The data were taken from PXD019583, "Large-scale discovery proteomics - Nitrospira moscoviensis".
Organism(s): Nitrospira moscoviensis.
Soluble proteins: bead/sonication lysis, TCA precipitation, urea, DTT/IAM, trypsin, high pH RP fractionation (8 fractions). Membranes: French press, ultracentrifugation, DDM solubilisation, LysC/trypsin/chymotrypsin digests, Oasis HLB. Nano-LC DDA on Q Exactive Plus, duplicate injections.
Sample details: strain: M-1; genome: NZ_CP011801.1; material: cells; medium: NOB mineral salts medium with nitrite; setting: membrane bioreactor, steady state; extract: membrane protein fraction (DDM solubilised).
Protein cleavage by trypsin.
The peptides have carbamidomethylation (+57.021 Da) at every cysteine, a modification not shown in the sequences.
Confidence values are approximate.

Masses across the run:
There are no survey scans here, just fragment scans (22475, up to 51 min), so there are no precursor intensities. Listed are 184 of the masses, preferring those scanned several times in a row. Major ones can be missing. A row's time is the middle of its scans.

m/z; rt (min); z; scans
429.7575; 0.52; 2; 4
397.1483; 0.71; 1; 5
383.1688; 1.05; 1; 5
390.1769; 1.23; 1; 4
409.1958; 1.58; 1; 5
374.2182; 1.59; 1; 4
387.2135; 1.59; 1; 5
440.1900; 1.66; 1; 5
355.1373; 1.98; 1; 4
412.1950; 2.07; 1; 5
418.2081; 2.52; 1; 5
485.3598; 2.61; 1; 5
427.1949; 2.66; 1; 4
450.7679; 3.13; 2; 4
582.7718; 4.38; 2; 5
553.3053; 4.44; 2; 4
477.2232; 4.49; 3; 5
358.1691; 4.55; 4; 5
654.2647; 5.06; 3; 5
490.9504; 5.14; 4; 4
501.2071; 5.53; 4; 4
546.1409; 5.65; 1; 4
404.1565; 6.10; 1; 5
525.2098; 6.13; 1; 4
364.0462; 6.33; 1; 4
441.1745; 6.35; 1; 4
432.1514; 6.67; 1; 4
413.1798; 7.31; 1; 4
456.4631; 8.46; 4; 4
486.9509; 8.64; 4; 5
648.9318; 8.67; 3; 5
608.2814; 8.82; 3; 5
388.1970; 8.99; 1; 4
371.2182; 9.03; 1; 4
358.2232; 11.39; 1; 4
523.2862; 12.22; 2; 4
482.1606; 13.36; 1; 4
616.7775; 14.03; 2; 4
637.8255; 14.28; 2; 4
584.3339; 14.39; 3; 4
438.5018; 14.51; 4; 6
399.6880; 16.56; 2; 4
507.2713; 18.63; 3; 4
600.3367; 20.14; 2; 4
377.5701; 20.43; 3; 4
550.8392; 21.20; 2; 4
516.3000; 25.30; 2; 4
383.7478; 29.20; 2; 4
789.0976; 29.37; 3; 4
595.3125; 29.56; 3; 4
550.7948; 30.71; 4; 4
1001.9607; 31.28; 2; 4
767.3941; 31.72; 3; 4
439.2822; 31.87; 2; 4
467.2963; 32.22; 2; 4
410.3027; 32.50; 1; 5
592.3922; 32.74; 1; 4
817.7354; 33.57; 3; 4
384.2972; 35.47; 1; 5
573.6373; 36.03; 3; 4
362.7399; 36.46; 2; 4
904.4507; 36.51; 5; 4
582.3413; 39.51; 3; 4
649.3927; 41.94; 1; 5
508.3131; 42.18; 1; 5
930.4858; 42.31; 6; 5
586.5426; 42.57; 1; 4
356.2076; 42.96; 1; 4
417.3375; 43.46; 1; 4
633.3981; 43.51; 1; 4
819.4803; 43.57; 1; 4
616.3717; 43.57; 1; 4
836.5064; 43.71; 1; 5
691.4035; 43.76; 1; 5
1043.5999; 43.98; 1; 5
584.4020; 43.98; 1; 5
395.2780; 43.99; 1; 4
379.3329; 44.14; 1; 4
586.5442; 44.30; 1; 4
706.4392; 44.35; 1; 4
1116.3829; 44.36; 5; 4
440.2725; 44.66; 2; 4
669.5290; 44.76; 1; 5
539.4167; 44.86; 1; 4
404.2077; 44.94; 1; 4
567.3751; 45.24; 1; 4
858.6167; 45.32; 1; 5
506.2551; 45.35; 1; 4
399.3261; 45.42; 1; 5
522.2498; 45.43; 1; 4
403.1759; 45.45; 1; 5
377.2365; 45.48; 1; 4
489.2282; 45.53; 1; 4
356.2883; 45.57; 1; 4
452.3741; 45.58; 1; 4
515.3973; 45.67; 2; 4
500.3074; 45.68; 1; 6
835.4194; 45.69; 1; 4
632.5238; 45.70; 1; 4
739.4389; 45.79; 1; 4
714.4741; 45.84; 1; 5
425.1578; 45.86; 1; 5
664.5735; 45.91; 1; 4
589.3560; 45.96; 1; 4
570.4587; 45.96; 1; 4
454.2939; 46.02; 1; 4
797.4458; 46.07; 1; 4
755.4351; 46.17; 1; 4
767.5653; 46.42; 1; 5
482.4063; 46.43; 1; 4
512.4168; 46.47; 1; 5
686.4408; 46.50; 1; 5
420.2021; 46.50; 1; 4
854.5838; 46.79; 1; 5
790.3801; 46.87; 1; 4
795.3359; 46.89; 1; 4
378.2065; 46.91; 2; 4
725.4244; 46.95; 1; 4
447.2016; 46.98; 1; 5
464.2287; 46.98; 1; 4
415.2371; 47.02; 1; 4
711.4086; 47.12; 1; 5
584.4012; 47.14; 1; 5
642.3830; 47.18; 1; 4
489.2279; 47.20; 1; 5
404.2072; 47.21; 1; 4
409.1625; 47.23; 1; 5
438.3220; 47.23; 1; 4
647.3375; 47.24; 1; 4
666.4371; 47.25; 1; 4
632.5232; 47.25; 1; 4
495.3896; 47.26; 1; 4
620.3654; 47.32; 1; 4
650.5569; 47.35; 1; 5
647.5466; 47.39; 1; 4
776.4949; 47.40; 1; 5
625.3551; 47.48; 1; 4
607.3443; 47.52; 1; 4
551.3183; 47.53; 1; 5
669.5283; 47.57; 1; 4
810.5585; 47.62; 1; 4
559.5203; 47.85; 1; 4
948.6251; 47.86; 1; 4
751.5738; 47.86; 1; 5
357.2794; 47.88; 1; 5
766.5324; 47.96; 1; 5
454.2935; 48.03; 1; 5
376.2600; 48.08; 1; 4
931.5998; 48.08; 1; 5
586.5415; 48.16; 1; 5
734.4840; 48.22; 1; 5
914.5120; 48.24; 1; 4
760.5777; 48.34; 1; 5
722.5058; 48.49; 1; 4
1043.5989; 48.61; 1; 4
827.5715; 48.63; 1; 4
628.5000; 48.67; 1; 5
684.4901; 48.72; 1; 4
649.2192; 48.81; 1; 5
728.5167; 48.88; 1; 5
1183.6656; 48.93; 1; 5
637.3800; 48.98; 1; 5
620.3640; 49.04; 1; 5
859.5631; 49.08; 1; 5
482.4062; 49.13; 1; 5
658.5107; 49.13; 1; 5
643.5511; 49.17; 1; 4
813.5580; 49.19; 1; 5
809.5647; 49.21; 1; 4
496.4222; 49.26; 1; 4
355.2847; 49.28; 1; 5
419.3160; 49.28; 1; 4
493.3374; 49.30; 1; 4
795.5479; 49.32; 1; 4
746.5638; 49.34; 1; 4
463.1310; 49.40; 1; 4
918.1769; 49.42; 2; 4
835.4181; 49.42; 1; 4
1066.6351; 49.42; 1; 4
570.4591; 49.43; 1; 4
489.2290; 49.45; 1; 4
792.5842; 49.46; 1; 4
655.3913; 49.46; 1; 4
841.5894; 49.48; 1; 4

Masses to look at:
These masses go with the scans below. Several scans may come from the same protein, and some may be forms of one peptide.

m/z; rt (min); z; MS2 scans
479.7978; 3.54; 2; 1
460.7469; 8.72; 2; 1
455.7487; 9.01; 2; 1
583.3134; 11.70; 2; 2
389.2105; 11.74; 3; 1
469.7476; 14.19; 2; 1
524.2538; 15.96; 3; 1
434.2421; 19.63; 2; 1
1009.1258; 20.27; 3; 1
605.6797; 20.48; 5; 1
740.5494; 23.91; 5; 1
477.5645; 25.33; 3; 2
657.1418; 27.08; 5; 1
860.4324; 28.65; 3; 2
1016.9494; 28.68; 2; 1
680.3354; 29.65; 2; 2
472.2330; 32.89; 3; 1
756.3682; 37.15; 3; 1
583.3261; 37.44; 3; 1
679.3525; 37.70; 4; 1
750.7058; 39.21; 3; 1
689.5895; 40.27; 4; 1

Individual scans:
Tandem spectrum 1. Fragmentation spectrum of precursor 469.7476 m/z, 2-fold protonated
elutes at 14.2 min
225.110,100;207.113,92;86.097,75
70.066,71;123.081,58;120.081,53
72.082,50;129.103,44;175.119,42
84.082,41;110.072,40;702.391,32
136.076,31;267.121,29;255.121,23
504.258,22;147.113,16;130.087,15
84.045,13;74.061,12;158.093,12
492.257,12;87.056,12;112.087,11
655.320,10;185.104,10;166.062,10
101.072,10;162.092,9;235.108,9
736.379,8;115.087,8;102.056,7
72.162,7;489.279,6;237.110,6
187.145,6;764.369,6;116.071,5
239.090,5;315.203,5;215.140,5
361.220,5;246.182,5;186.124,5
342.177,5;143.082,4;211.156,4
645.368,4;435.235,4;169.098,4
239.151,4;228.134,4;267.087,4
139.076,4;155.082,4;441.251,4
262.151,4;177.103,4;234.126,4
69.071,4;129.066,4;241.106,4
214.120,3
ID: [+27.9949]-RVYGPYR (fair, 70%)
Source protein: Putative Nitrite oxidoreductase, alpha subunit (NITMOv2_4538, A0A0K2GJY5), if the peptide is right
Annotation: imm. P = 70.07 | imm. V = 72.08 | imm. R-17 = 112.09 | imm. Y = 136.08 | y1-17 = 158.09 | y1 = 175.12 | b1 = 185.10 | y3 = 435.24 | y4 = 492.26 | b4 = 504.26 | y5 = 655.32 | a6 = 736.38 | b6 = 764.37

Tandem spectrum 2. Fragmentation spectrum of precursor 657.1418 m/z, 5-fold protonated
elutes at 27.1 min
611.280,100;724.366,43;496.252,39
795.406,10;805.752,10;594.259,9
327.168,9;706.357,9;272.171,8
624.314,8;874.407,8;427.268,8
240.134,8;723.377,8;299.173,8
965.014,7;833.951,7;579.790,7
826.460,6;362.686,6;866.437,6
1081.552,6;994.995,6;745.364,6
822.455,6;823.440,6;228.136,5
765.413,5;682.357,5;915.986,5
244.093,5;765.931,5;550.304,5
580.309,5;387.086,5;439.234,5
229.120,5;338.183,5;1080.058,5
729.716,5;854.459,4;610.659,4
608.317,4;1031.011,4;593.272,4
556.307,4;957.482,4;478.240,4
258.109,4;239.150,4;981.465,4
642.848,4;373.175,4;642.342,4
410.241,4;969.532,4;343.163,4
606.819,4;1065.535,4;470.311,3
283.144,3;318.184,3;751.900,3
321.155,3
ID: KQAVPLHREQVGWHYTNSGIDAALNGTYR (good, 90%)
Source protein: a variant or close relative of Putative Nitrite oxidoreductase, alpha subunit (NITMOv2_4538, A0A0K2GJY5)
Annotation: b2-18 = 239.15 | b2-17 = 240.13 | int(DAA) = 258.11 | int(QAV) = 299.17 | y2-17 = 321.16 | y2 = 338.18 | int(SGID) = 373.18 | b4-17 = 410.24 | b4 = 427.27 | y3 = 439.23 | y4-18 = 478.24 | y4 = 496.25 | b14^3+ = 556.31 | y5-17 = 593.27 | b15^3+ = 610.66 | b17^3+ = 682.36 | y6-17 = 706.36 | y6 = 723.38 | b13^2+ = 765.41 | b14^2+ = 833.95 | b16-17^2+ = 957.48

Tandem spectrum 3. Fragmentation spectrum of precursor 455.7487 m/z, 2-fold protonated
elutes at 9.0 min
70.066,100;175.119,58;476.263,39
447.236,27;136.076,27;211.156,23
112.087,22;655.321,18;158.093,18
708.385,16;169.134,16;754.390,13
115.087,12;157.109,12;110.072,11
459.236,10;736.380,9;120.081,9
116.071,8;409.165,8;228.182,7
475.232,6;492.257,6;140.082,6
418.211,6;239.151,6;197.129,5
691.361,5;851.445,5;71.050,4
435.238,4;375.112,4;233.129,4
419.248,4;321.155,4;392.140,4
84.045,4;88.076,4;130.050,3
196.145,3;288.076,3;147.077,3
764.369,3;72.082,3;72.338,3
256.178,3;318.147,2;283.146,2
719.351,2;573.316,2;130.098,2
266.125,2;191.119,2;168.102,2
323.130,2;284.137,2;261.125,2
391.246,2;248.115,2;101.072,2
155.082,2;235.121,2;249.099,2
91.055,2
ID: RVYGPYR (firm, 99%)
Source protein: Putative Nitrite oxidoreductase, alpha subunit (NITMOv2_4538, A0A0K2GJY5)
Annotation: imm. P = 70.07 | imm. V = 72.08 | imm. R-17 = 112.09 | imm. Y = 136.08 | int(GP) = 155.08 | y1-18 = 157.11 | y1-17 = 158.09 | y1 = 175.12 | a2 = 228.18 | int(PY-28) = 233.13 | b2-17 = 239.15 | b2 = 256.18 | int(PY) = 261.13 | int(YGP) = 318.15 | y2-17 = 321.16 | a3 = 391.25 | y3-17 = 418.21 | y3 = 435.24 | prec-17^2+ = 447.24 | b4-17 = 459.24 | y4-17 = 475.23 | b4 = 476.26 | y4 = 492.26 | b5 = 573.32 | y5 = 655.32 | a6 = 708.39 | b6-17 = 719.35 | b6 = 736.38 | y6 = 754.39

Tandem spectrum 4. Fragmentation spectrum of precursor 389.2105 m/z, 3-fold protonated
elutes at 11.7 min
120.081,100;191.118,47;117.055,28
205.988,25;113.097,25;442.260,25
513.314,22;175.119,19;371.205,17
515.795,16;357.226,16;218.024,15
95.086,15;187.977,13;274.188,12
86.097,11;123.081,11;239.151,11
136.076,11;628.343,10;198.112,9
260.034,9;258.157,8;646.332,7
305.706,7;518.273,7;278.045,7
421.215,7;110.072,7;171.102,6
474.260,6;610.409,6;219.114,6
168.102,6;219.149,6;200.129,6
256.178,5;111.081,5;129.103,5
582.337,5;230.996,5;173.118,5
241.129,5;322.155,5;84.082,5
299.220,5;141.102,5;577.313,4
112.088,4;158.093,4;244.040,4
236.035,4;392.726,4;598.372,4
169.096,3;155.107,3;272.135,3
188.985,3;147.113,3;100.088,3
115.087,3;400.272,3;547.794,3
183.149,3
ID: AFVRN[+0.9840]GVVM[+15.9949]R (good, 85%)
Source protein: Putative Nitrite oxidoreductase, alpha subunit (NITMOv2_4538, A0A0K2GJY5)
Annotation: imm. R-17 = 112.09 | imm. F = 120.08 | y1-17 = 158.09 | y1 = 175.12 | a2 = 191.12 | b2 = 219.11 | y2-64 = 258.16 | y2 = 322.16 | y3-64 = 357.23 | int(VRN[+0.9840]) = 371.21 | y8-64^2+ = 442.26 | y8^2+ = 474.26 | y5-64 = 513.31 | y9-64^2+ = 515.80 | int(FVRN[+0.9840]) = 518.27 | y9^2+ = 547.79 | y5 = 577.31 | y6-64 = 628.34 | b6 = 646.33

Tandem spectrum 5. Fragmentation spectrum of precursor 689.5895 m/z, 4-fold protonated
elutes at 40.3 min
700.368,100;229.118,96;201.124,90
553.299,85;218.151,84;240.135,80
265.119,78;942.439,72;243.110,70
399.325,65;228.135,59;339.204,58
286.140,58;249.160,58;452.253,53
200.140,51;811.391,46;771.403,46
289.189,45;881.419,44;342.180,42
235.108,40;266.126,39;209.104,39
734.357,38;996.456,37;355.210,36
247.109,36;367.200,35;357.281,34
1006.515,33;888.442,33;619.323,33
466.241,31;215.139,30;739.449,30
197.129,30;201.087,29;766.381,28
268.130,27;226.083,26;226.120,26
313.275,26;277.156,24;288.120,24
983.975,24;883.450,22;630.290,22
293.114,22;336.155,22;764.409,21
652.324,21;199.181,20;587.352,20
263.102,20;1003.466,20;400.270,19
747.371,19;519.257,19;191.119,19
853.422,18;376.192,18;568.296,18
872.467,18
ID: FDSRFLDDMLRVSWDTAFTYAAK (firm, 99%)
Source protein: Putative Nitrite oxidoreductase, alpha subunit (NITMOv2_4538, A0A0K2GJY5)
Annotation: y2-18 = 200.14 | y2-17 = 201.12 | y2 = 218.15 | a2 = 235.11 | b2 = 263.10 | y5^2+ = 277.16 | int(DTA) = 288.12 | y3 = 289.19 | int(TYA) = 336.16 | y6-17^2+ = 342.18 | y4 = 452.25 | y5 = 553.30 | y6 = 700.37 | b6 = 766.38 | y7 = 771.40 | a7 = 853.42 | y8 = 872.47 | b7 = 881.42 | b15^2+ = 942.44 | b16-18^2+ = 983.98 | b8 = 996.46

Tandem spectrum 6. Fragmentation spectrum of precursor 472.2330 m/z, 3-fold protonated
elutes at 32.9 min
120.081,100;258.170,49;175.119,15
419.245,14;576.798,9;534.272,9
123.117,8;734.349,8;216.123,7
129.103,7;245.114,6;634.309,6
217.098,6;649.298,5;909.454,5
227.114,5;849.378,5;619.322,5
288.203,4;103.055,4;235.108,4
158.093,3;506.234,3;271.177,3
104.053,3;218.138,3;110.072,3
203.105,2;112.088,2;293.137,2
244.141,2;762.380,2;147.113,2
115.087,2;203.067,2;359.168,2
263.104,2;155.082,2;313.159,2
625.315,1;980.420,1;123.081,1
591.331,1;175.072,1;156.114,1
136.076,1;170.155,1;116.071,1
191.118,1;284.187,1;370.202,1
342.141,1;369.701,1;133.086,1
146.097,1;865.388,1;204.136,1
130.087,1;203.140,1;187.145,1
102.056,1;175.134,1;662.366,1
ID: FDSRFLDDMLR (firm, 99%)
Source protein: Putative Nitrite oxidoreductase, alpha subunit (NITMOv2_4538, A0A0K2GJY5)
Annotation: imm. M = 104.05 | imm. R-17 = 112.09 | imm. F = 120.08 | y1-17 = 158.09 | int(DS-28) = 175.07 | y1 = 175.12 | int(DS) = 203.07 | a2 = 235.11 | int(SR) = 244.14 | b2 = 263.10 | y2-17 = 271.18 | y2 = 288.20 | int(DSR) = 359.17 | y3 = 419.25 | b4 = 506.23 | y4 = 534.27 | y9^2+ = 576.80 | y10^2+ = 634.31 | y5 = 649.30 | y6 = 762.38 | y7 = 909.45

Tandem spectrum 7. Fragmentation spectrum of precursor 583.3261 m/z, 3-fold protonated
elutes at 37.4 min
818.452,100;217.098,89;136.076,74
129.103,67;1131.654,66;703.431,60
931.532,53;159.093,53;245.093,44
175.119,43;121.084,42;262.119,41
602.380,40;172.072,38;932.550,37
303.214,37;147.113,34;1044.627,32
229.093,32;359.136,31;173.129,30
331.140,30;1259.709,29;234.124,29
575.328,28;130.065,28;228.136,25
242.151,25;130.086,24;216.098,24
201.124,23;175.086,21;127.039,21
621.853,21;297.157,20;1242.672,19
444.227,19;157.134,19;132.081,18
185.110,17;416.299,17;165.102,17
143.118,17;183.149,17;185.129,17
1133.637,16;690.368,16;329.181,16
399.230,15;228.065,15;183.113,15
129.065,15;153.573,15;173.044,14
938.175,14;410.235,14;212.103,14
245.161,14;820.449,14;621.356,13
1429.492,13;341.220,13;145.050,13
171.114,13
ID: FNGGIQSLLDTWIRK (good, 90%)
Source protein: a variant or close relative of Putative Nitrite oxidoreductase, alpha subunit (NITMOv2_4538, A0A0K2GJY5)
Annotation: y1-18 = 129.10 | y1-17 = 130.09 | int(GI-28) = 143.12 | y1 = 147.11 | imm. W = 159.09 | int(GI) = 171.11 | int(NG) = 172.07 | int(SL-28) = 173.13 | int(SL-18) = 183.11 | int(SL) = 201.12 | int(QS) = 216.10 | int(GGI) = 228.14 | int(NGG) = 229.09 | a2 = 234.12 | int(IQ) = 242.15 | b2-17 = 245.09 | b2 = 262.12 | y2 = 303.21 | int(IQS) = 329.18 | b4-17 = 359.14 | y3 = 416.30 | y4 = 602.38 | y10-18^2+ = 621.36 | y10-17^2+ = 621.85 | y5 = 703.43 | y6 = 818.45 | y7 = 931.53 | y8 = 1044.63 | y9 = 1131.65 | y10-17 = 1242.67 | y10 = 1259.71

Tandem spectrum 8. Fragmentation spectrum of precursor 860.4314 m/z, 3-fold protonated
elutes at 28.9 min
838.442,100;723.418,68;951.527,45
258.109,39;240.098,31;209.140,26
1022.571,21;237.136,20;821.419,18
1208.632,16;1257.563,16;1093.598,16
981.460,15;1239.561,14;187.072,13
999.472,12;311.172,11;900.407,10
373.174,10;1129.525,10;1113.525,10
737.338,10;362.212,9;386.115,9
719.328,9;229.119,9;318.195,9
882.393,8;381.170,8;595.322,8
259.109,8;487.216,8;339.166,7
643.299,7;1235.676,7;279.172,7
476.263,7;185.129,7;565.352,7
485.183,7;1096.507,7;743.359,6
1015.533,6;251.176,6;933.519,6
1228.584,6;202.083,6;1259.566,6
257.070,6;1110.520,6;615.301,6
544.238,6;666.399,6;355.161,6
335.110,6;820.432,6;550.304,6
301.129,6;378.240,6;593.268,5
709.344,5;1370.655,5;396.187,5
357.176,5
ID: EQVGWHYTNSGIDAALNGTYRVK (good, 90%)
Source protein: a variant or close relative of Putative Nitrite oxidoreductase, alpha subunit (NITMOv2_4538, A0A0K2GJY5)
Annotation: b2-18 = 240.10 | b2 = 258.11 | b3-18 = 339.17 | b3 = 357.18 | y6^2+ = 362.21 | int(SGID) = 373.17 | int(GWH) = 381.17 | b4-18 = 396.19 | y4 = 565.35 | y11-18^2+ = 595.32 | y5 = 666.40 | a6 = 709.34 | b6-18 = 719.33 | y6 = 723.42 | b6 = 737.34 | y7-17 = 820.43 | b7-18 = 882.39 | b7 = 900.41 | y8-17 = 933.52 | b19-17^2+ = 999.47 | b11 = 1259.57

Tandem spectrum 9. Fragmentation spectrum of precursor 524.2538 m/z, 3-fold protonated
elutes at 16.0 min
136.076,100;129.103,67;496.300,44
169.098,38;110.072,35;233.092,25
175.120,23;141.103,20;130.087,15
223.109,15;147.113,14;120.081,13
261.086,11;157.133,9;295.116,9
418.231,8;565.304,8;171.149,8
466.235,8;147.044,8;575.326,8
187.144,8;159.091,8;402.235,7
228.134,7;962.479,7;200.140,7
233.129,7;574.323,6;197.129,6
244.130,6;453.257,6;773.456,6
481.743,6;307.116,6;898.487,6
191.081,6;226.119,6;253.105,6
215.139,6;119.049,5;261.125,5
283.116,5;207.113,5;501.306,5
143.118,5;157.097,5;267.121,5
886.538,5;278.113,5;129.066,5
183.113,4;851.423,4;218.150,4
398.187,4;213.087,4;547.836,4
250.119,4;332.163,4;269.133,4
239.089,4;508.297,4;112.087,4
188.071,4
ID: YNPAYPYHVTM[+15.9949]AK (firm, 99%)
Source protein: a variant or close relative of Putative Nitrite oxidoreductase, alpha subunit (NITMOv2_4538, A0A0K2GJY5)
Annotation: imm. H = 110.07 | y1-18 = 129.10 | y1-17 = 130.09 | imm. Y = 136.08 | y1 = 147.11 | y2-18 = 200.14 | y2 = 218.15 | a2 = 250.12 | b2-17 = 261.09 | b2 = 278.11 | int(PAY) = 332.16 | y4-64 = 402.24 | y4 = 466.24 | y8^2+ = 481.74 | y5-64 = 501.31 | y5 = 565.30 | y8 = 962.48

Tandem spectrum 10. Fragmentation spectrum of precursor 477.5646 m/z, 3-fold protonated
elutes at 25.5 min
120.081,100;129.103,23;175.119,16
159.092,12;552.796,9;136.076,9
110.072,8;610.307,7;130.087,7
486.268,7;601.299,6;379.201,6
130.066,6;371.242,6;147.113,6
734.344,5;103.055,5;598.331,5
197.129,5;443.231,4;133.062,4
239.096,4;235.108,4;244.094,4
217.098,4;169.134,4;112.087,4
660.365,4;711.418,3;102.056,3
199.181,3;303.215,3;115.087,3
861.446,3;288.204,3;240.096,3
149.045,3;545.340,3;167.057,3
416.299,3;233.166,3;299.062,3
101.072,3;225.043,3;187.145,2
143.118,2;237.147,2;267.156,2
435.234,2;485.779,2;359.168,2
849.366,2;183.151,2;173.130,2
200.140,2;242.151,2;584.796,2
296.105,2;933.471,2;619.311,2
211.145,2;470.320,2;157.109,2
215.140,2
Against scan 6, the neutral mass is about 15.99 Da heavier. Shared peaks include scan 6's y1 and y2. Moved by the same mass, divided by the ion's charge: scan 6's y3 to 435.23, y9^2+ to 584.80.
ID: FDSRFLDDM[+15.9949]LR (good, 90%)
Source protein: Putative Nitrite oxidoreductase, alpha subunit (NITMOv2_4538, A0A0K2GJY5)
Annotation: imm. R-17 = 112.09 | imm. F = 120.08 | y1-18 = 157.11 | y1 = 175.12 | a2 = 235.11 | y2 = 288.20 | int(DSR) = 359.17 | y3-64 = 371.24 | y3 = 435.23 | y4-64 = 486.27 | y9-64^2+ = 552.80 | y9^2+ = 584.80 | y7-64 = 861.45

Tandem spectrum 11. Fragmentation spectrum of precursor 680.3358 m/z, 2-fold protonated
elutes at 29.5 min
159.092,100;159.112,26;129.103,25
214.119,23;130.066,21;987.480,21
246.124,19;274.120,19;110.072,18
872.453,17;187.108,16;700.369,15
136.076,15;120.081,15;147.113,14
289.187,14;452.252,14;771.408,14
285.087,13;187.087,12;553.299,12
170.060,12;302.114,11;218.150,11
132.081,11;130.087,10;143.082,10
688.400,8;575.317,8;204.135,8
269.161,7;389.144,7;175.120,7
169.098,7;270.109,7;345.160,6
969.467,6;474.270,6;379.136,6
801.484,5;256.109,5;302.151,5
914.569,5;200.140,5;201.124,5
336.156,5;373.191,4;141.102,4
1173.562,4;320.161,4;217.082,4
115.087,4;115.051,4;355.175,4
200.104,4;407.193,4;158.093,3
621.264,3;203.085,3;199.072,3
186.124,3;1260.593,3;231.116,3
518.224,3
Compared with scan 5, the neutral mass is about 1395.67 Da lighter. Shared peaks include that scan's y2, y3, y4, y5, y6, y7 and y8.
ID: VSWDTAFTYAAK (firm, 99%)
Source protein: Putative Nitrite oxidoreductase, alpha subunit (NITMOv2_4538, A0A0K2GJY5)
Annotation: imm. F = 120.08 | y1-18 = 129.10 | y1-17 = 130.09 | imm. Y = 136.08 | y1 = 147.11 | imm. W = 159.09 | a2 = 159.11 | b2-18 = 169.10 | b2 = 187.11 | int(DT-18) = 199.07 | y2-18 = 200.14 | y2-17 = 201.12 | int(DT) = 217.08 | y2 = 218.15 | int(SW-28) = 246.12 | int(SW-18) = 256.11 | int(SW) = 274.12 | y3 = 289.19 | int(WD) = 302.11 | int(TAF-18) = 302.15 | int(TAF) = 320.16 | int(TYA) = 336.16 | b3-18 = 355.18 | b3 = 373.19 | int(SWD) = 389.14 | int(TYAA) = 407.19 | y4 = 452.25 | y5 = 553.30 | y6 = 700.37 | y7 = 771.41 | y8 = 872.45 | y9-18 = 969.47 | y9 = 987.48 | y10 = 1173.56 | y11 = 1260.59
Probable second peptide in the scan: AAAMVLIITGNVGK, 2+, precursor 679.40. Ions: b2 = 143.08 | y2 = 204.14 | b3 = 214.12 | b4 = 345.16 | y5 = 474.27 | y6 = 575.32 | y7 = 688.40 | y8 = 801.48 | y9 = 914.57

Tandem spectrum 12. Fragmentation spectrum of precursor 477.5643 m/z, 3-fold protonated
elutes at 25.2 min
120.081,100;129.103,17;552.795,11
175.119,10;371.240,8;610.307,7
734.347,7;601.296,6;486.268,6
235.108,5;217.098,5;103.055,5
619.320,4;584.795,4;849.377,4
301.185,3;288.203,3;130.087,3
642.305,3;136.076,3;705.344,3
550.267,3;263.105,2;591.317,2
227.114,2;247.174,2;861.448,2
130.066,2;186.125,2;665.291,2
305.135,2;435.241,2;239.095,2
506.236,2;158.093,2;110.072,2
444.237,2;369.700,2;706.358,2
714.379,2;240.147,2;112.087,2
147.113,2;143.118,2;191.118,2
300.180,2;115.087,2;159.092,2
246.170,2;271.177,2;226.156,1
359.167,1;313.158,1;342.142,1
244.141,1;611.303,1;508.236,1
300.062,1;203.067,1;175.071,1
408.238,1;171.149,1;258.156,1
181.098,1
Same precursor as scan 10 and at about the same time. The peaks in common include that scan's y1, y2, y3 and y9^2+.
ID: FDSRFLDDM[+15.9949]LR (firm, 99%)
Source protein: Putative Nitrite oxidoreductase, alpha subunit (NITMOv2_4538, A0A0K2GJY5)
Annotation: imm. R-17 = 112.09 | imm. F = 120.08 | y1-17 = 158.09 | int(DS-28) = 175.07 | y1 = 175.12 | int(DS) = 203.07 | a2 = 235.11 | int(SR) = 244.14 | b2 = 263.11 | y2-17 = 271.18 | y2 = 288.20 | int(DSR) = 359.17 | y3-64 = 371.24 | y3 = 435.24 | y4-64 = 486.27 | b4 = 506.24 | y4 = 550.27 | y9-64^2+ = 552.80 | y9^2+ = 584.80 | y5-64 = 601.30 | y10-64^2+ = 610.31 | y10^2+ = 642.31 | y5 = 665.29 | y6-64 = 714.38 | y7-64 = 861.45

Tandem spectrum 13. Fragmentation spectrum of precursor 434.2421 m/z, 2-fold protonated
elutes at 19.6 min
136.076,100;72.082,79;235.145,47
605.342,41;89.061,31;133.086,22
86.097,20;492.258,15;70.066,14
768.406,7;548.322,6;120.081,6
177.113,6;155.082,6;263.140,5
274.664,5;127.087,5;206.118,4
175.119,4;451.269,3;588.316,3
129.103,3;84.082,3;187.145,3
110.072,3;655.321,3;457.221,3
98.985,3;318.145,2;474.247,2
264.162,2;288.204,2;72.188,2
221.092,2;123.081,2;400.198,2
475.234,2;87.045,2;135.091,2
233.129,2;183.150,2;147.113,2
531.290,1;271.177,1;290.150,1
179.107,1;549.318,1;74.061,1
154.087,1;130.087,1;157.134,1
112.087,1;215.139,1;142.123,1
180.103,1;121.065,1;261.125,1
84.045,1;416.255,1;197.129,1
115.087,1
ID: VYGPYRL (firm, 98%)
Source protein: Putative Nitrite oxidoreductase, alpha subunit (NITMOv2_4538, A0A0K2GJY5)
Annotation: imm. P = 70.07 | imm. V = 72.08 | imm. L/I = 86.10 | imm. R-17 = 112.09 | int(GP-28) = 127.09 | imm. Y = 136.08 | int(GP) = 155.08 | int(YG) = 221.09 | int(PY-28) = 233.13 | a2 = 235.15 | int(PY) = 261.13 | b2 = 263.14 | y2-17 = 271.18 | y4^2+ = 274.66 | y2 = 288.20 | int(YGP) = 318.15 | y3 = 451.27 | int(GPYR) = 474.25 | y4-17 = 531.29 | y4 = 548.32 | y5-17 = 588.32 | y5 = 605.34 | y6 = 768.41

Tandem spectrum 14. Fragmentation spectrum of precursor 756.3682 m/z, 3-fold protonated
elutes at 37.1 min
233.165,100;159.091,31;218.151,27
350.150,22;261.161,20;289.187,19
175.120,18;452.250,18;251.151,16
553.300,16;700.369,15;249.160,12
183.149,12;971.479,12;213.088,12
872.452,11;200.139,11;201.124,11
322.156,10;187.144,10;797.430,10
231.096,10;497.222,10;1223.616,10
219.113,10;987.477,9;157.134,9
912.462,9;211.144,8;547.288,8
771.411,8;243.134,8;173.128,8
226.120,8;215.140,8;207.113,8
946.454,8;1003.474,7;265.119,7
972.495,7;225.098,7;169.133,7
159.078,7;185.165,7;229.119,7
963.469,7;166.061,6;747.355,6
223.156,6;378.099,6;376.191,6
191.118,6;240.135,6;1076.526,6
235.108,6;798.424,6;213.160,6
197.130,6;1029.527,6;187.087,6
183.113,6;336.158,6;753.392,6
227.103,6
ID: FLDDM[+15.9949]LRVSWDTAFTYAAK at M+1 (firm, 98%)
Source protein: Putative Nitrite oxidoreductase, alpha subunit (NITMOv2_4538, A0A0K2GJY5)
Annotation: imm. W = 159.09 | int(AF-28) = 191.12 | y2-18 = 200.14 | y2-17 = 201.12 | int(YA-28) = 207.11 | y2 = 218.15 | int(AF) = 219.11 | int(LD) = 229.12 | a2 = 233.17 | int(YA) = 235.11 | b2 = 261.16 | int(TY) = 265.12 | y3 = 289.19 | int(TYA) = 336.16 | b3 = 376.19 | int(DDM[+15.9949]) = 378.10 | y4 = 452.25 | y5 = 553.30 | y6 = 700.37 | y7-18 = 753.39 | y7 = 771.41 | y8 = 872.45 | y17-64^2+ = 971.48 | y9 = 987.48 | y17^2+ = 1003.47 | b9-17 = 1076.53

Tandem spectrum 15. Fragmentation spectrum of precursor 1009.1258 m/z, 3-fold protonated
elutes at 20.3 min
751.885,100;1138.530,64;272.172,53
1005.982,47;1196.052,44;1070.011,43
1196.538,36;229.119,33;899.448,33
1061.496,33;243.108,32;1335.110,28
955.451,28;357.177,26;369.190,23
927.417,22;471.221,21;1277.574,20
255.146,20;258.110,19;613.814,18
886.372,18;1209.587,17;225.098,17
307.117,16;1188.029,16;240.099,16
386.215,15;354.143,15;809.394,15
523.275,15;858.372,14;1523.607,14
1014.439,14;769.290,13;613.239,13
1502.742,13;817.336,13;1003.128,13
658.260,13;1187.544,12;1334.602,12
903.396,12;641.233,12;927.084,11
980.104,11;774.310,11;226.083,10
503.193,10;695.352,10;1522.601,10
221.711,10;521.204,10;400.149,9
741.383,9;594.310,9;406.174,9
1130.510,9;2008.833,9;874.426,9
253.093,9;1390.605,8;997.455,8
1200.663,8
ID: VEQNYDHQTYEDLYGNRGTFAHNPR at M+1 (firm, 99%)
Source protein: Putative Nitrite oxidoreductase, alpha subunit (NITMOv2_4538, A0A0K2GJY5)
Annotation: int(DH-28) = 225.10 | b2 = 229.12 | int(EQ-18) = 240.10 | int(QN) = 243.11 | int(DH) = 253.09 | y2-17 = 255.15 | int(EQ) = 258.11 | y2 = 272.17 | b3 = 357.18 | y3-17 = 369.19 | y3 = 386.22 | int(QNY) = 406.17 | b4 = 471.22 | int(QNYD) = 521.20 | y4 = 523.28 | y5 = 594.31 | y11^2+ = 613.81 | y12^2+ = 695.35 | y6 = 741.38 | y13^2+ = 751.89 | y14^2+ = 809.39 | a7 = 858.37 | b7 = 886.37 | y8 = 899.45 | y16^2+ = 955.45 | y17-17^2+ = 997.46 | prec-17^3+ = 1003.13 | y17^2+ = 1005.98 | b8 = 1014.44 | y18-17^2+ = 1061.50 | y18^2+ = 1070.01 | y19^2+ = 1138.53 | y20-17^2+ = 1187.54 | y20^2+ = 1196.05 | y11-17 = 1209.59 | y21^2+ = 1277.57 | y22^2+ = 1334.60 | y22^2+ M+1 = 1335.11 | y13 = 1502.74 | b12 = 1522.60 | b12 M+1 = 1523.61

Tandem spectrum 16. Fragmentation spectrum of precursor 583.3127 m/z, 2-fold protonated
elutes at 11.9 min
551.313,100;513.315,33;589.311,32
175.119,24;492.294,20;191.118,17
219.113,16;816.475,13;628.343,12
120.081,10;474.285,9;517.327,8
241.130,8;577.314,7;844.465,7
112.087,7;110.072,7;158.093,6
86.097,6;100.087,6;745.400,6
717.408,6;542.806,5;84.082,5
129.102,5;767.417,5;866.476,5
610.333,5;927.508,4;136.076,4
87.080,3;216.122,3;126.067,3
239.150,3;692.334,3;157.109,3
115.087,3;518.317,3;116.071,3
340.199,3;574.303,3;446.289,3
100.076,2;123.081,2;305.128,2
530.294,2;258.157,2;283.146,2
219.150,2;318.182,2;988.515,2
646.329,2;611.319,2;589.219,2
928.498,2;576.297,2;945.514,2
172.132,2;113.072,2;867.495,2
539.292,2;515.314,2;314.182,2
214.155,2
The same neutral mass as scan 4, in a different charge state and at about the same time. Recurring here: that scan's b2, b6, y1 and y5.
ID: AFVRN[+0.9840]GVVM[+15.9949]R (firm, 99%)
Source protein: Putative Nitrite oxidoreductase, alpha subunit (NITMOv2_4538, A0A0K2GJY5)
Annotation: imm. R-17 = 112.09 | imm. F = 120.08 | y1-18 = 157.11 | y1-17 = 158.09 | y1 = 175.12 | a2 = 191.12 | b2 = 219.11 | y2-64 = 258.16 | y2-17 = 305.13 | b3 = 318.18 | a4 = 446.29 | b4 = 474.29 | y5-64 = 513.32 | prec-64^2+ = 551.31 | prec-18^2+ = 574.30 | y5 = 577.31 | b5 = 589.31 | y6-64 = 628.34 | b6 = 646.33 | y6 = 692.33 | a7 = 717.41 | b7 = 745.40 | a8 = 816.48 | b8 = 844.47 | b9-64 = 927.51

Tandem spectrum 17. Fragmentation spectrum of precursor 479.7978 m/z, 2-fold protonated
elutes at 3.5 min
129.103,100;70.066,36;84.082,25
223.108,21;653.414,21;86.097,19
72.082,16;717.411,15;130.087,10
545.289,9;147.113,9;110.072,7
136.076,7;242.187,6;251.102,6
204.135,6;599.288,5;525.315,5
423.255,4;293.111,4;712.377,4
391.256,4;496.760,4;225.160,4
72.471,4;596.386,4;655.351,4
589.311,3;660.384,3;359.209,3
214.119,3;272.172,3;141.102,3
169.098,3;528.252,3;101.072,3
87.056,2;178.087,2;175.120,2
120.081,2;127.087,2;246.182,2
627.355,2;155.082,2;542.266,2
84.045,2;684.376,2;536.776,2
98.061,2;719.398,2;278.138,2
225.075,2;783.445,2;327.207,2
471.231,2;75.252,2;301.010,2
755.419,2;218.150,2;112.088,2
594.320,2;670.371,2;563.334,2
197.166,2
ID: LKGPLM[+15.9949]RK (firm, 99%)
Source protein: Putative Nitrite oxidoreductase, alpha subunit (NITMOv2_4538, A0A0K2GJY5)
Annotation: imm. P = 70.07 | imm. K-17 = 84.08 | imm. L/I = 86.10 | imm. R-17 = 112.09 | y1-18 = 129.10 | y1-17 = 130.09 | y1 = 147.11 | b2-17 = 225.16 | b2 = 242.19 | y6-64^2+ = 327.21 | y6^2+ = 359.21 | y7-64^2+ = 391.26 | y7^2+ = 423.26 | y4 = 563.33 | y5-64 = 596.39 | y6-64 = 653.41 | y5 = 660.38 | y6 = 717.41

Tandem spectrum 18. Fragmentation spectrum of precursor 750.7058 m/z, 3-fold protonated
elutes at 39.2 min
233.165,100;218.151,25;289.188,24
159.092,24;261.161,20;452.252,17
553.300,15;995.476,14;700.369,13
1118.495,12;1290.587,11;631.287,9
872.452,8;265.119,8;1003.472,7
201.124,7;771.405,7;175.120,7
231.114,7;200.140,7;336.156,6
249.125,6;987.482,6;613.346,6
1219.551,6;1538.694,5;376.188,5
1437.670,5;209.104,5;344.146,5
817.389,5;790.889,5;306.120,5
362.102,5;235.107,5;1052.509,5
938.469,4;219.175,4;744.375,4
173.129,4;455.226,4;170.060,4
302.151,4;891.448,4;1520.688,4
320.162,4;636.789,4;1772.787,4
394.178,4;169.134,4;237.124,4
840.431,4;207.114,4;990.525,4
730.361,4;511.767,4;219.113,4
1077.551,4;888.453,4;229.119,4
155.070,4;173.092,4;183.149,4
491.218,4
Against scan 5, this peptide measures about 505.23 Da lighter. Shared peaks include that scan's y2, y3, y4, y5, y6, y7 and y8. Shifted by that mass: scan 5's b7 to 376.19 (b3 here), b8 to 491.22 (b4 here).
ID: FLDDMLRVSWDTAFTYAAK (firm, 99%)
Source protein: Putative Nitrite oxidoreductase, alpha subunit (NITMOv2_4538, A0A0K2GJY5)
Annotation: imm. W = 159.09 | int(TA) = 173.09 | y2-18 = 200.14 | y2-17 = 201.12 | int(YA-28) = 207.11 | y2 = 218.15 | int(AF) = 219.11 | int(LD) = 229.12 | int(FT-18) = 231.11 | a2 = 233.17 | int(YA) = 235.11 | int(TY-28) = 237.12 | int(FT) = 249.13 | b2 = 261.16 | int(TY) = 265.12 | y3 = 289.19 | int(TAF-18) = 302.15 | int(TAF) = 320.16 | int(TYA) = 336.16 | int(LDD) = 344.15 | int(DDM) = 362.10 | b3 = 376.19 | y4 = 452.25 | b4 = 491.22 | y5 = 553.30 | y6 = 700.37 | y7 = 771.41 | y8 = 872.45 | b7 = 891.45 | y9 = 987.48 | y17^2+ = 995.48 | b18^2+ = 1052.51 | b9 = 1077.55

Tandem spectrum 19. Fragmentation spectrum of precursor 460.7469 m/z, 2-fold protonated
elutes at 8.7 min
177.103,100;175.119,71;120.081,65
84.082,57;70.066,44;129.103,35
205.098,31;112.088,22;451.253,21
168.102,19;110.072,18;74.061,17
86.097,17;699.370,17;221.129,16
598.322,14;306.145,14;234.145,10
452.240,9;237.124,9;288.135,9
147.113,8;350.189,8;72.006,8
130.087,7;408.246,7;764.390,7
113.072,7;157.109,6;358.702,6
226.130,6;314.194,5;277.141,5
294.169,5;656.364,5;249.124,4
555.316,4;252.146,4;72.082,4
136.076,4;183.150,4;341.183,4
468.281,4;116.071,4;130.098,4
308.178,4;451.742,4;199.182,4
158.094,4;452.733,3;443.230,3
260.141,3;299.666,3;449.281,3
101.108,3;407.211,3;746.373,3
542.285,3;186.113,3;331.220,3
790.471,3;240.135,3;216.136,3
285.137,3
ID: GFTFHRR (firm, 99%)
Source protein: Putative Nitrite oxidoreductase, alpha subunit (NITMOv2_4538, A0A0K2GJY5)
Annotation: imm. T = 74.06 | imm. H = 110.07 | imm. R-17 = 112.09 | imm. F = 120.08 | y1-18 = 157.11 | y1-17 = 158.09 | y1 = 175.12 | a2 = 177.10 | b2 = 205.10 | int(FT-28) = 221.13 | int(FT) = 249.12 | int(FH) = 285.14 | b3-18 = 288.14 | int(HR) = 294.17 | y4-17^2+ = 299.67 | b3 = 306.15 | y4^2+ = 308.18 | y2-17 = 314.19 | y2 = 331.22 | y5-17^2+ = 350.19 | y5^2+ = 358.70 | y3-17 = 451.25 | prec-18^2+ = 451.74 | y3 = 468.28 | int(TFHR) = 542.29 | y4-17 = 598.32 | y5-17 = 699.37 | b6 = 746.37

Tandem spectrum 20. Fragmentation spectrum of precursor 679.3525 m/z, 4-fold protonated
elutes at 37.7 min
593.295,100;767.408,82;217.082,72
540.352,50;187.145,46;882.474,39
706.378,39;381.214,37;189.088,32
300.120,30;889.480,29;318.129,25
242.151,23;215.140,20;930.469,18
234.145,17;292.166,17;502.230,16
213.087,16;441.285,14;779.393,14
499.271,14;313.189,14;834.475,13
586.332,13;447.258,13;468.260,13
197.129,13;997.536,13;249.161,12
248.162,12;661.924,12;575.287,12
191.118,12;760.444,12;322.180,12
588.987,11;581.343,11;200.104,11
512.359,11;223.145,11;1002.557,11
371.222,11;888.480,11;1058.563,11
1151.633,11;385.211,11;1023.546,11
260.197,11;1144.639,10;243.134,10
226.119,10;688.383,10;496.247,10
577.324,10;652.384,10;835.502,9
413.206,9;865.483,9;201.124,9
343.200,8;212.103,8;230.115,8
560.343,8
ID: TDTLQYLDPRDVIADYKLPDFSK at M+1 (good, 90%)
Source protein: a variant or close relative of Putative Nitrite oxidoreductase, alpha subunit (NITMOv2_4538, A0A0K2GJY5)
Annotation: a2 = 189.09 | b2 = 217.08 | y2 = 234.15 | b3-18 = 300.12 | b3 = 318.13 | int(TLQ) = 343.20 | y3 = 381.21 | b4-18 = 413.21 | int(PRDV) = 468.26 | y8^2+ = 499.27 | y5-18 = 575.29 | int(PRDVI) = 581.34 | y5 = 593.30 | int(PRDVIA) = 652.38 | y6 = 706.38 | y7 = 834.48 | y15^2+ = 882.47 | y8 = 997.54

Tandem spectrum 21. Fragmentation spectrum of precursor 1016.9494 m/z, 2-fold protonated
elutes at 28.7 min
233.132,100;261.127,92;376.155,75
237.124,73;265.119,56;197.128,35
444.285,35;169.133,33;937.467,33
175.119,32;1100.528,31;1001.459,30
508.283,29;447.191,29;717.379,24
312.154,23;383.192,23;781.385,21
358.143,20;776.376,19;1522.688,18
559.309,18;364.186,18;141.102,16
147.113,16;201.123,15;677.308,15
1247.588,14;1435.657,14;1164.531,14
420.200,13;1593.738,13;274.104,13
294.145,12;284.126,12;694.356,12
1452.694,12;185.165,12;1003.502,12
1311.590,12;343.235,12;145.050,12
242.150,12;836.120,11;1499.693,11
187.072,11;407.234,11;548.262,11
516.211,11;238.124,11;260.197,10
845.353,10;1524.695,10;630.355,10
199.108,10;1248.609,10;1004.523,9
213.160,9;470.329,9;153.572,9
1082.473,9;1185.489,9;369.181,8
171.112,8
ID: M[+15.9949]LDASSTFYGYSADTM[+15.9949]LK (firm, 99%)
Source protein: a variant or close relative of Putative Nitrite oxidoreductase, alpha subunit (NITMOv2_4538, A0A0K2GJY5)
Annotation: y1 = 147.11 | b2-64 = 197.13 | a2 = 233.13 | y2 = 260.20 | b2 = 261.13 | int(DAS) = 274.10 | b3-64 = 312.15 | y3-64 = 343.24 | b3-18 = 358.14 | b3 = 376.16 | b4-64 = 383.19 | y3 = 407.23 | y4-64 = 444.29 | b4 = 447.19 | y4 = 508.28 | b5-18 = 516.21 | y5-64 = 559.31 | y6-17 = 677.31 | y6 = 694.36 | y7-64 = 717.38 | y7 = 781.39 | y9-64 = 937.47 | y9 = 1001.46 | y10-64 = 1100.53 | y10 = 1164.53 | y11 = 1311.59 | y13 = 1499.69 | y15-64 = 1593.74
Probable second peptide in the scan: TYVLQTSQNPYRVNPEGKYDQEYTNANIVEQGMGR, 4+, precursor 1016.49. Ions: y1 = 175.12 | b2 = 265.12 | b3 = 364.19 | y4 = 420.20 | y5 = 548.26 | y7 = 776.38 | y9 = 1003.50 | y13 = 1452.69

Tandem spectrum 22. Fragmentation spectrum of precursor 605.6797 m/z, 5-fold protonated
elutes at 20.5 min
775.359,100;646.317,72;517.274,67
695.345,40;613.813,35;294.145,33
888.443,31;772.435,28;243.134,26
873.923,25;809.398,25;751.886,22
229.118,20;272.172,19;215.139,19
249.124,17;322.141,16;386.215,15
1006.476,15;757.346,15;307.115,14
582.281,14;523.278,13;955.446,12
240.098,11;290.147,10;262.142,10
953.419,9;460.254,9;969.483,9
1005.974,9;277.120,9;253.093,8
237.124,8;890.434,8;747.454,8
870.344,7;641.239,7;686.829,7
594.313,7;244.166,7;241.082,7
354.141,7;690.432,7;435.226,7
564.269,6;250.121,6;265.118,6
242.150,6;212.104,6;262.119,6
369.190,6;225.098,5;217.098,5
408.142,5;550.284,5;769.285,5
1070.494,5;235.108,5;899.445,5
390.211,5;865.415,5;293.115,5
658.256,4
ID: VEQNYDHQTYEDLYGNRGTFAHNPR (firm, 99%)
Source protein: Putative Nitrite oxidoreductase, alpha subunit (NITMOv2_4538, A0A0K2GJY5)
Annotation: b2 = 229.12 | y4^2+ = 262.14 | y2 = 272.17 | y3-17 = 369.19 | y3 = 386.22 | int(YED) = 408.14 | y4 = 523.28 | y5 = 594.31 | y11^2+ = 613.81 | y12-17^2+ = 686.83 | y12^2+ = 695.35 | y13^2+ = 751.89 | y14^2+ = 809.40 | y15-17^2+ = 865.42 | y15^2+ = 873.92 | y8 = 899.45 | y16^2+ = 955.45 | y17^2+ = 1005.97 | y17^2+ M+1 = 1006.48

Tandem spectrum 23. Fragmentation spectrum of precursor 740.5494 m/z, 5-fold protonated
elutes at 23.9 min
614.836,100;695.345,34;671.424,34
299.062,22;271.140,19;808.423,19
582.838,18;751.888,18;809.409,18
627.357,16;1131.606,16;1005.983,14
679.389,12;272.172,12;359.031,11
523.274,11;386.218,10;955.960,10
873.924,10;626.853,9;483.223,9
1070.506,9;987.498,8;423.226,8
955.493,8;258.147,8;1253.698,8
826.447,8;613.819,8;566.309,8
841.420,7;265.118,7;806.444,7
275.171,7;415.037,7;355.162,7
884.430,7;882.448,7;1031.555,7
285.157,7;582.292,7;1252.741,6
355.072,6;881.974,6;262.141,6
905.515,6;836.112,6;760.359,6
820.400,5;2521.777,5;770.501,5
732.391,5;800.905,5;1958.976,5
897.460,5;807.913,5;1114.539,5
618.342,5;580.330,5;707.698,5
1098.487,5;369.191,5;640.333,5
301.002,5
ID: NGVVM[+15.9949]RVEQNYDHQTYEDLYGNRGTFAHNPR at M+2 (fair, 65%); alternatively NGVVM[+15.9949]RVEQNYDHQ[+0.9840]TYEDLYGNRGTFAHNPR at M+1 (speculative, 15%); alternatively NGVVM[+15.9949]RVEQN[+0.9840]YDHQTYEDLYGNRGTFAHNPR at M+1 (speculative, 5%)
Source protein: Putative Nitrite oxidoreductase, alpha subunit (NITMOv2_4538, A0A0K2GJY5)
Annotation for the leading candidate: y4^2+ = 262.14 | b3 = 271.14 | y2 = 272.17 | y3-17 = 369.19 | y3 = 386.22 | y4 = 523.27 | y11^2+ = 613.82 | y12^2+ = 695.35 | y13^2+ = 751.89 | y14^2+ = 809.41 | y15^2+ = 873.92 | b8-17 = 884.43 | y17^2+ = 1005.98

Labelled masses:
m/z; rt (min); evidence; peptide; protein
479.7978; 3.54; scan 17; LKGPLM[+15.9949]RK; Putative Nitrite oxidoreductase, alpha subunit (A0A0K2GJY5)
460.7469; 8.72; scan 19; GFTFHRR; Putative Nitrite oxidoreductase, alpha subunit (A0A0K2GJY5)
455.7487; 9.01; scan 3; RVYGPYR; Putative Nitrite oxidoreductase, alpha subunit (A0A0K2GJY5)
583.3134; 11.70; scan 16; AFVRN[+0.9840]GVVM[+15.9949]R; Putative Nitrite oxidoreductase, alpha subunit (A0A0K2GJY5)
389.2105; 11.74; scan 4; AFVRN[+0.9840]GVVM[+15.9949]R; Putative Nitrite oxidoreductase, alpha subunit (A0A0K2GJY5)
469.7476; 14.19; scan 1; [+27.9949]-RVYGPYR (uncertain); Putative Nitrite oxidoreductase, alpha subunit (A0A0K2GJY5), if the peptide is right
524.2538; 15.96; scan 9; YNPAYPYHVTM[+15.9949]AK; a variant or close relative of Putative Nitrite oxidoreductase, alpha subunit (A0A0K2GJY5)
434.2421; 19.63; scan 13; VYGPYRL; Putative Nitrite oxidoreductase, alpha subunit (A0A0K2GJY5)
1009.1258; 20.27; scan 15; VEQNYDHQTYEDLYGNRGTFAHNPR at M+1; Putative Nitrite oxidoreductase, alpha subunit (A0A0K2GJY5)
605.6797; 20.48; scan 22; VEQNYDHQTYEDLYGNRGTFAHNPR; Putative Nitrite oxidoreductase, alpha subunit (A0A0K2GJY5)
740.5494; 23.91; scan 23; NGVVM[+15.9949]RVEQNYDHQTYEDLYGNRGTFAHNPR at M+2 (uncertain); Putative Nitrite oxidoreductase, alpha subunit (A0A0K2GJY5)
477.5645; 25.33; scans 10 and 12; FDSRFLDDM[+15.9949]LR; Putative Nitrite oxidoreductase, alpha subunit (A0A0K2GJY5)
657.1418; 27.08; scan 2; KQAVPLHREQVGWHYTNSGIDAALNGTYR; a variant or close relative of Putative Nitrite oxidoreductase, alpha subunit (A0A0K2GJY5)
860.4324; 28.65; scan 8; EQVGWHYTNSGIDAALNGTYRVK; a variant or close relative of Putative Nitrite oxidoreductase, alpha subunit (A0A0K2GJY5)
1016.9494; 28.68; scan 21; M[+15.9949]LDASSTFYGYSADTM[+15.9949]LK; a variant or close relative of Putative Nitrite oxidoreductase, alpha subunit (A0A0K2GJY5)
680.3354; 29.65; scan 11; VSWDTAFTYAAK; Putative Nitrite oxidoreductase, alpha subunit (A0A0K2GJY5)
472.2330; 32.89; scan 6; FDSRFLDDMLR; Putative Nitrite oxidoreductase, alpha subunit (A0A0K2GJY5)
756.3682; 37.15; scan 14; FLDDM[+15.9949]LRVSWDTAFTYAAK at M+1; Putative Nitrite oxidoreductase, alpha subunit (A0A0K2GJY5)
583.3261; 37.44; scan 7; FNGGIQSLLDTWIRK; a variant or close relative of Putative Nitrite oxidoreductase, alpha subunit (A0A0K2GJY5)
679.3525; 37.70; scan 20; TDTLQYLDPRDVIADYKLPDFSK at M+1; a variant or close relative of Putative Nitrite oxidoreductase, alpha subunit (A0A0K2GJY5)
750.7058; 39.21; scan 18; FLDDMLRVSWDTAFTYAAK; Putative Nitrite oxidoreductase, alpha subunit (A0A0K2GJY5)
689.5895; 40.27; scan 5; FDSRFLDDMLRVSWDTAFTYAAK; Putative Nitrite oxidoreductase, alpha subunit (A0A0K2GJY5)

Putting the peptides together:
- Scans 2, 3, 4, 5, 6, 7, 8, 9, 10, 11, 12, 13, 14, 15, 16, 17, 18, 19, 20, 21, 22 and 23: 17 peptides of Putative Nitrite oxidoreductase, alpha subunit (NITMOv2_4538, A0A0K2GJY5) or of its close relatives. Scan 1 may belong here too.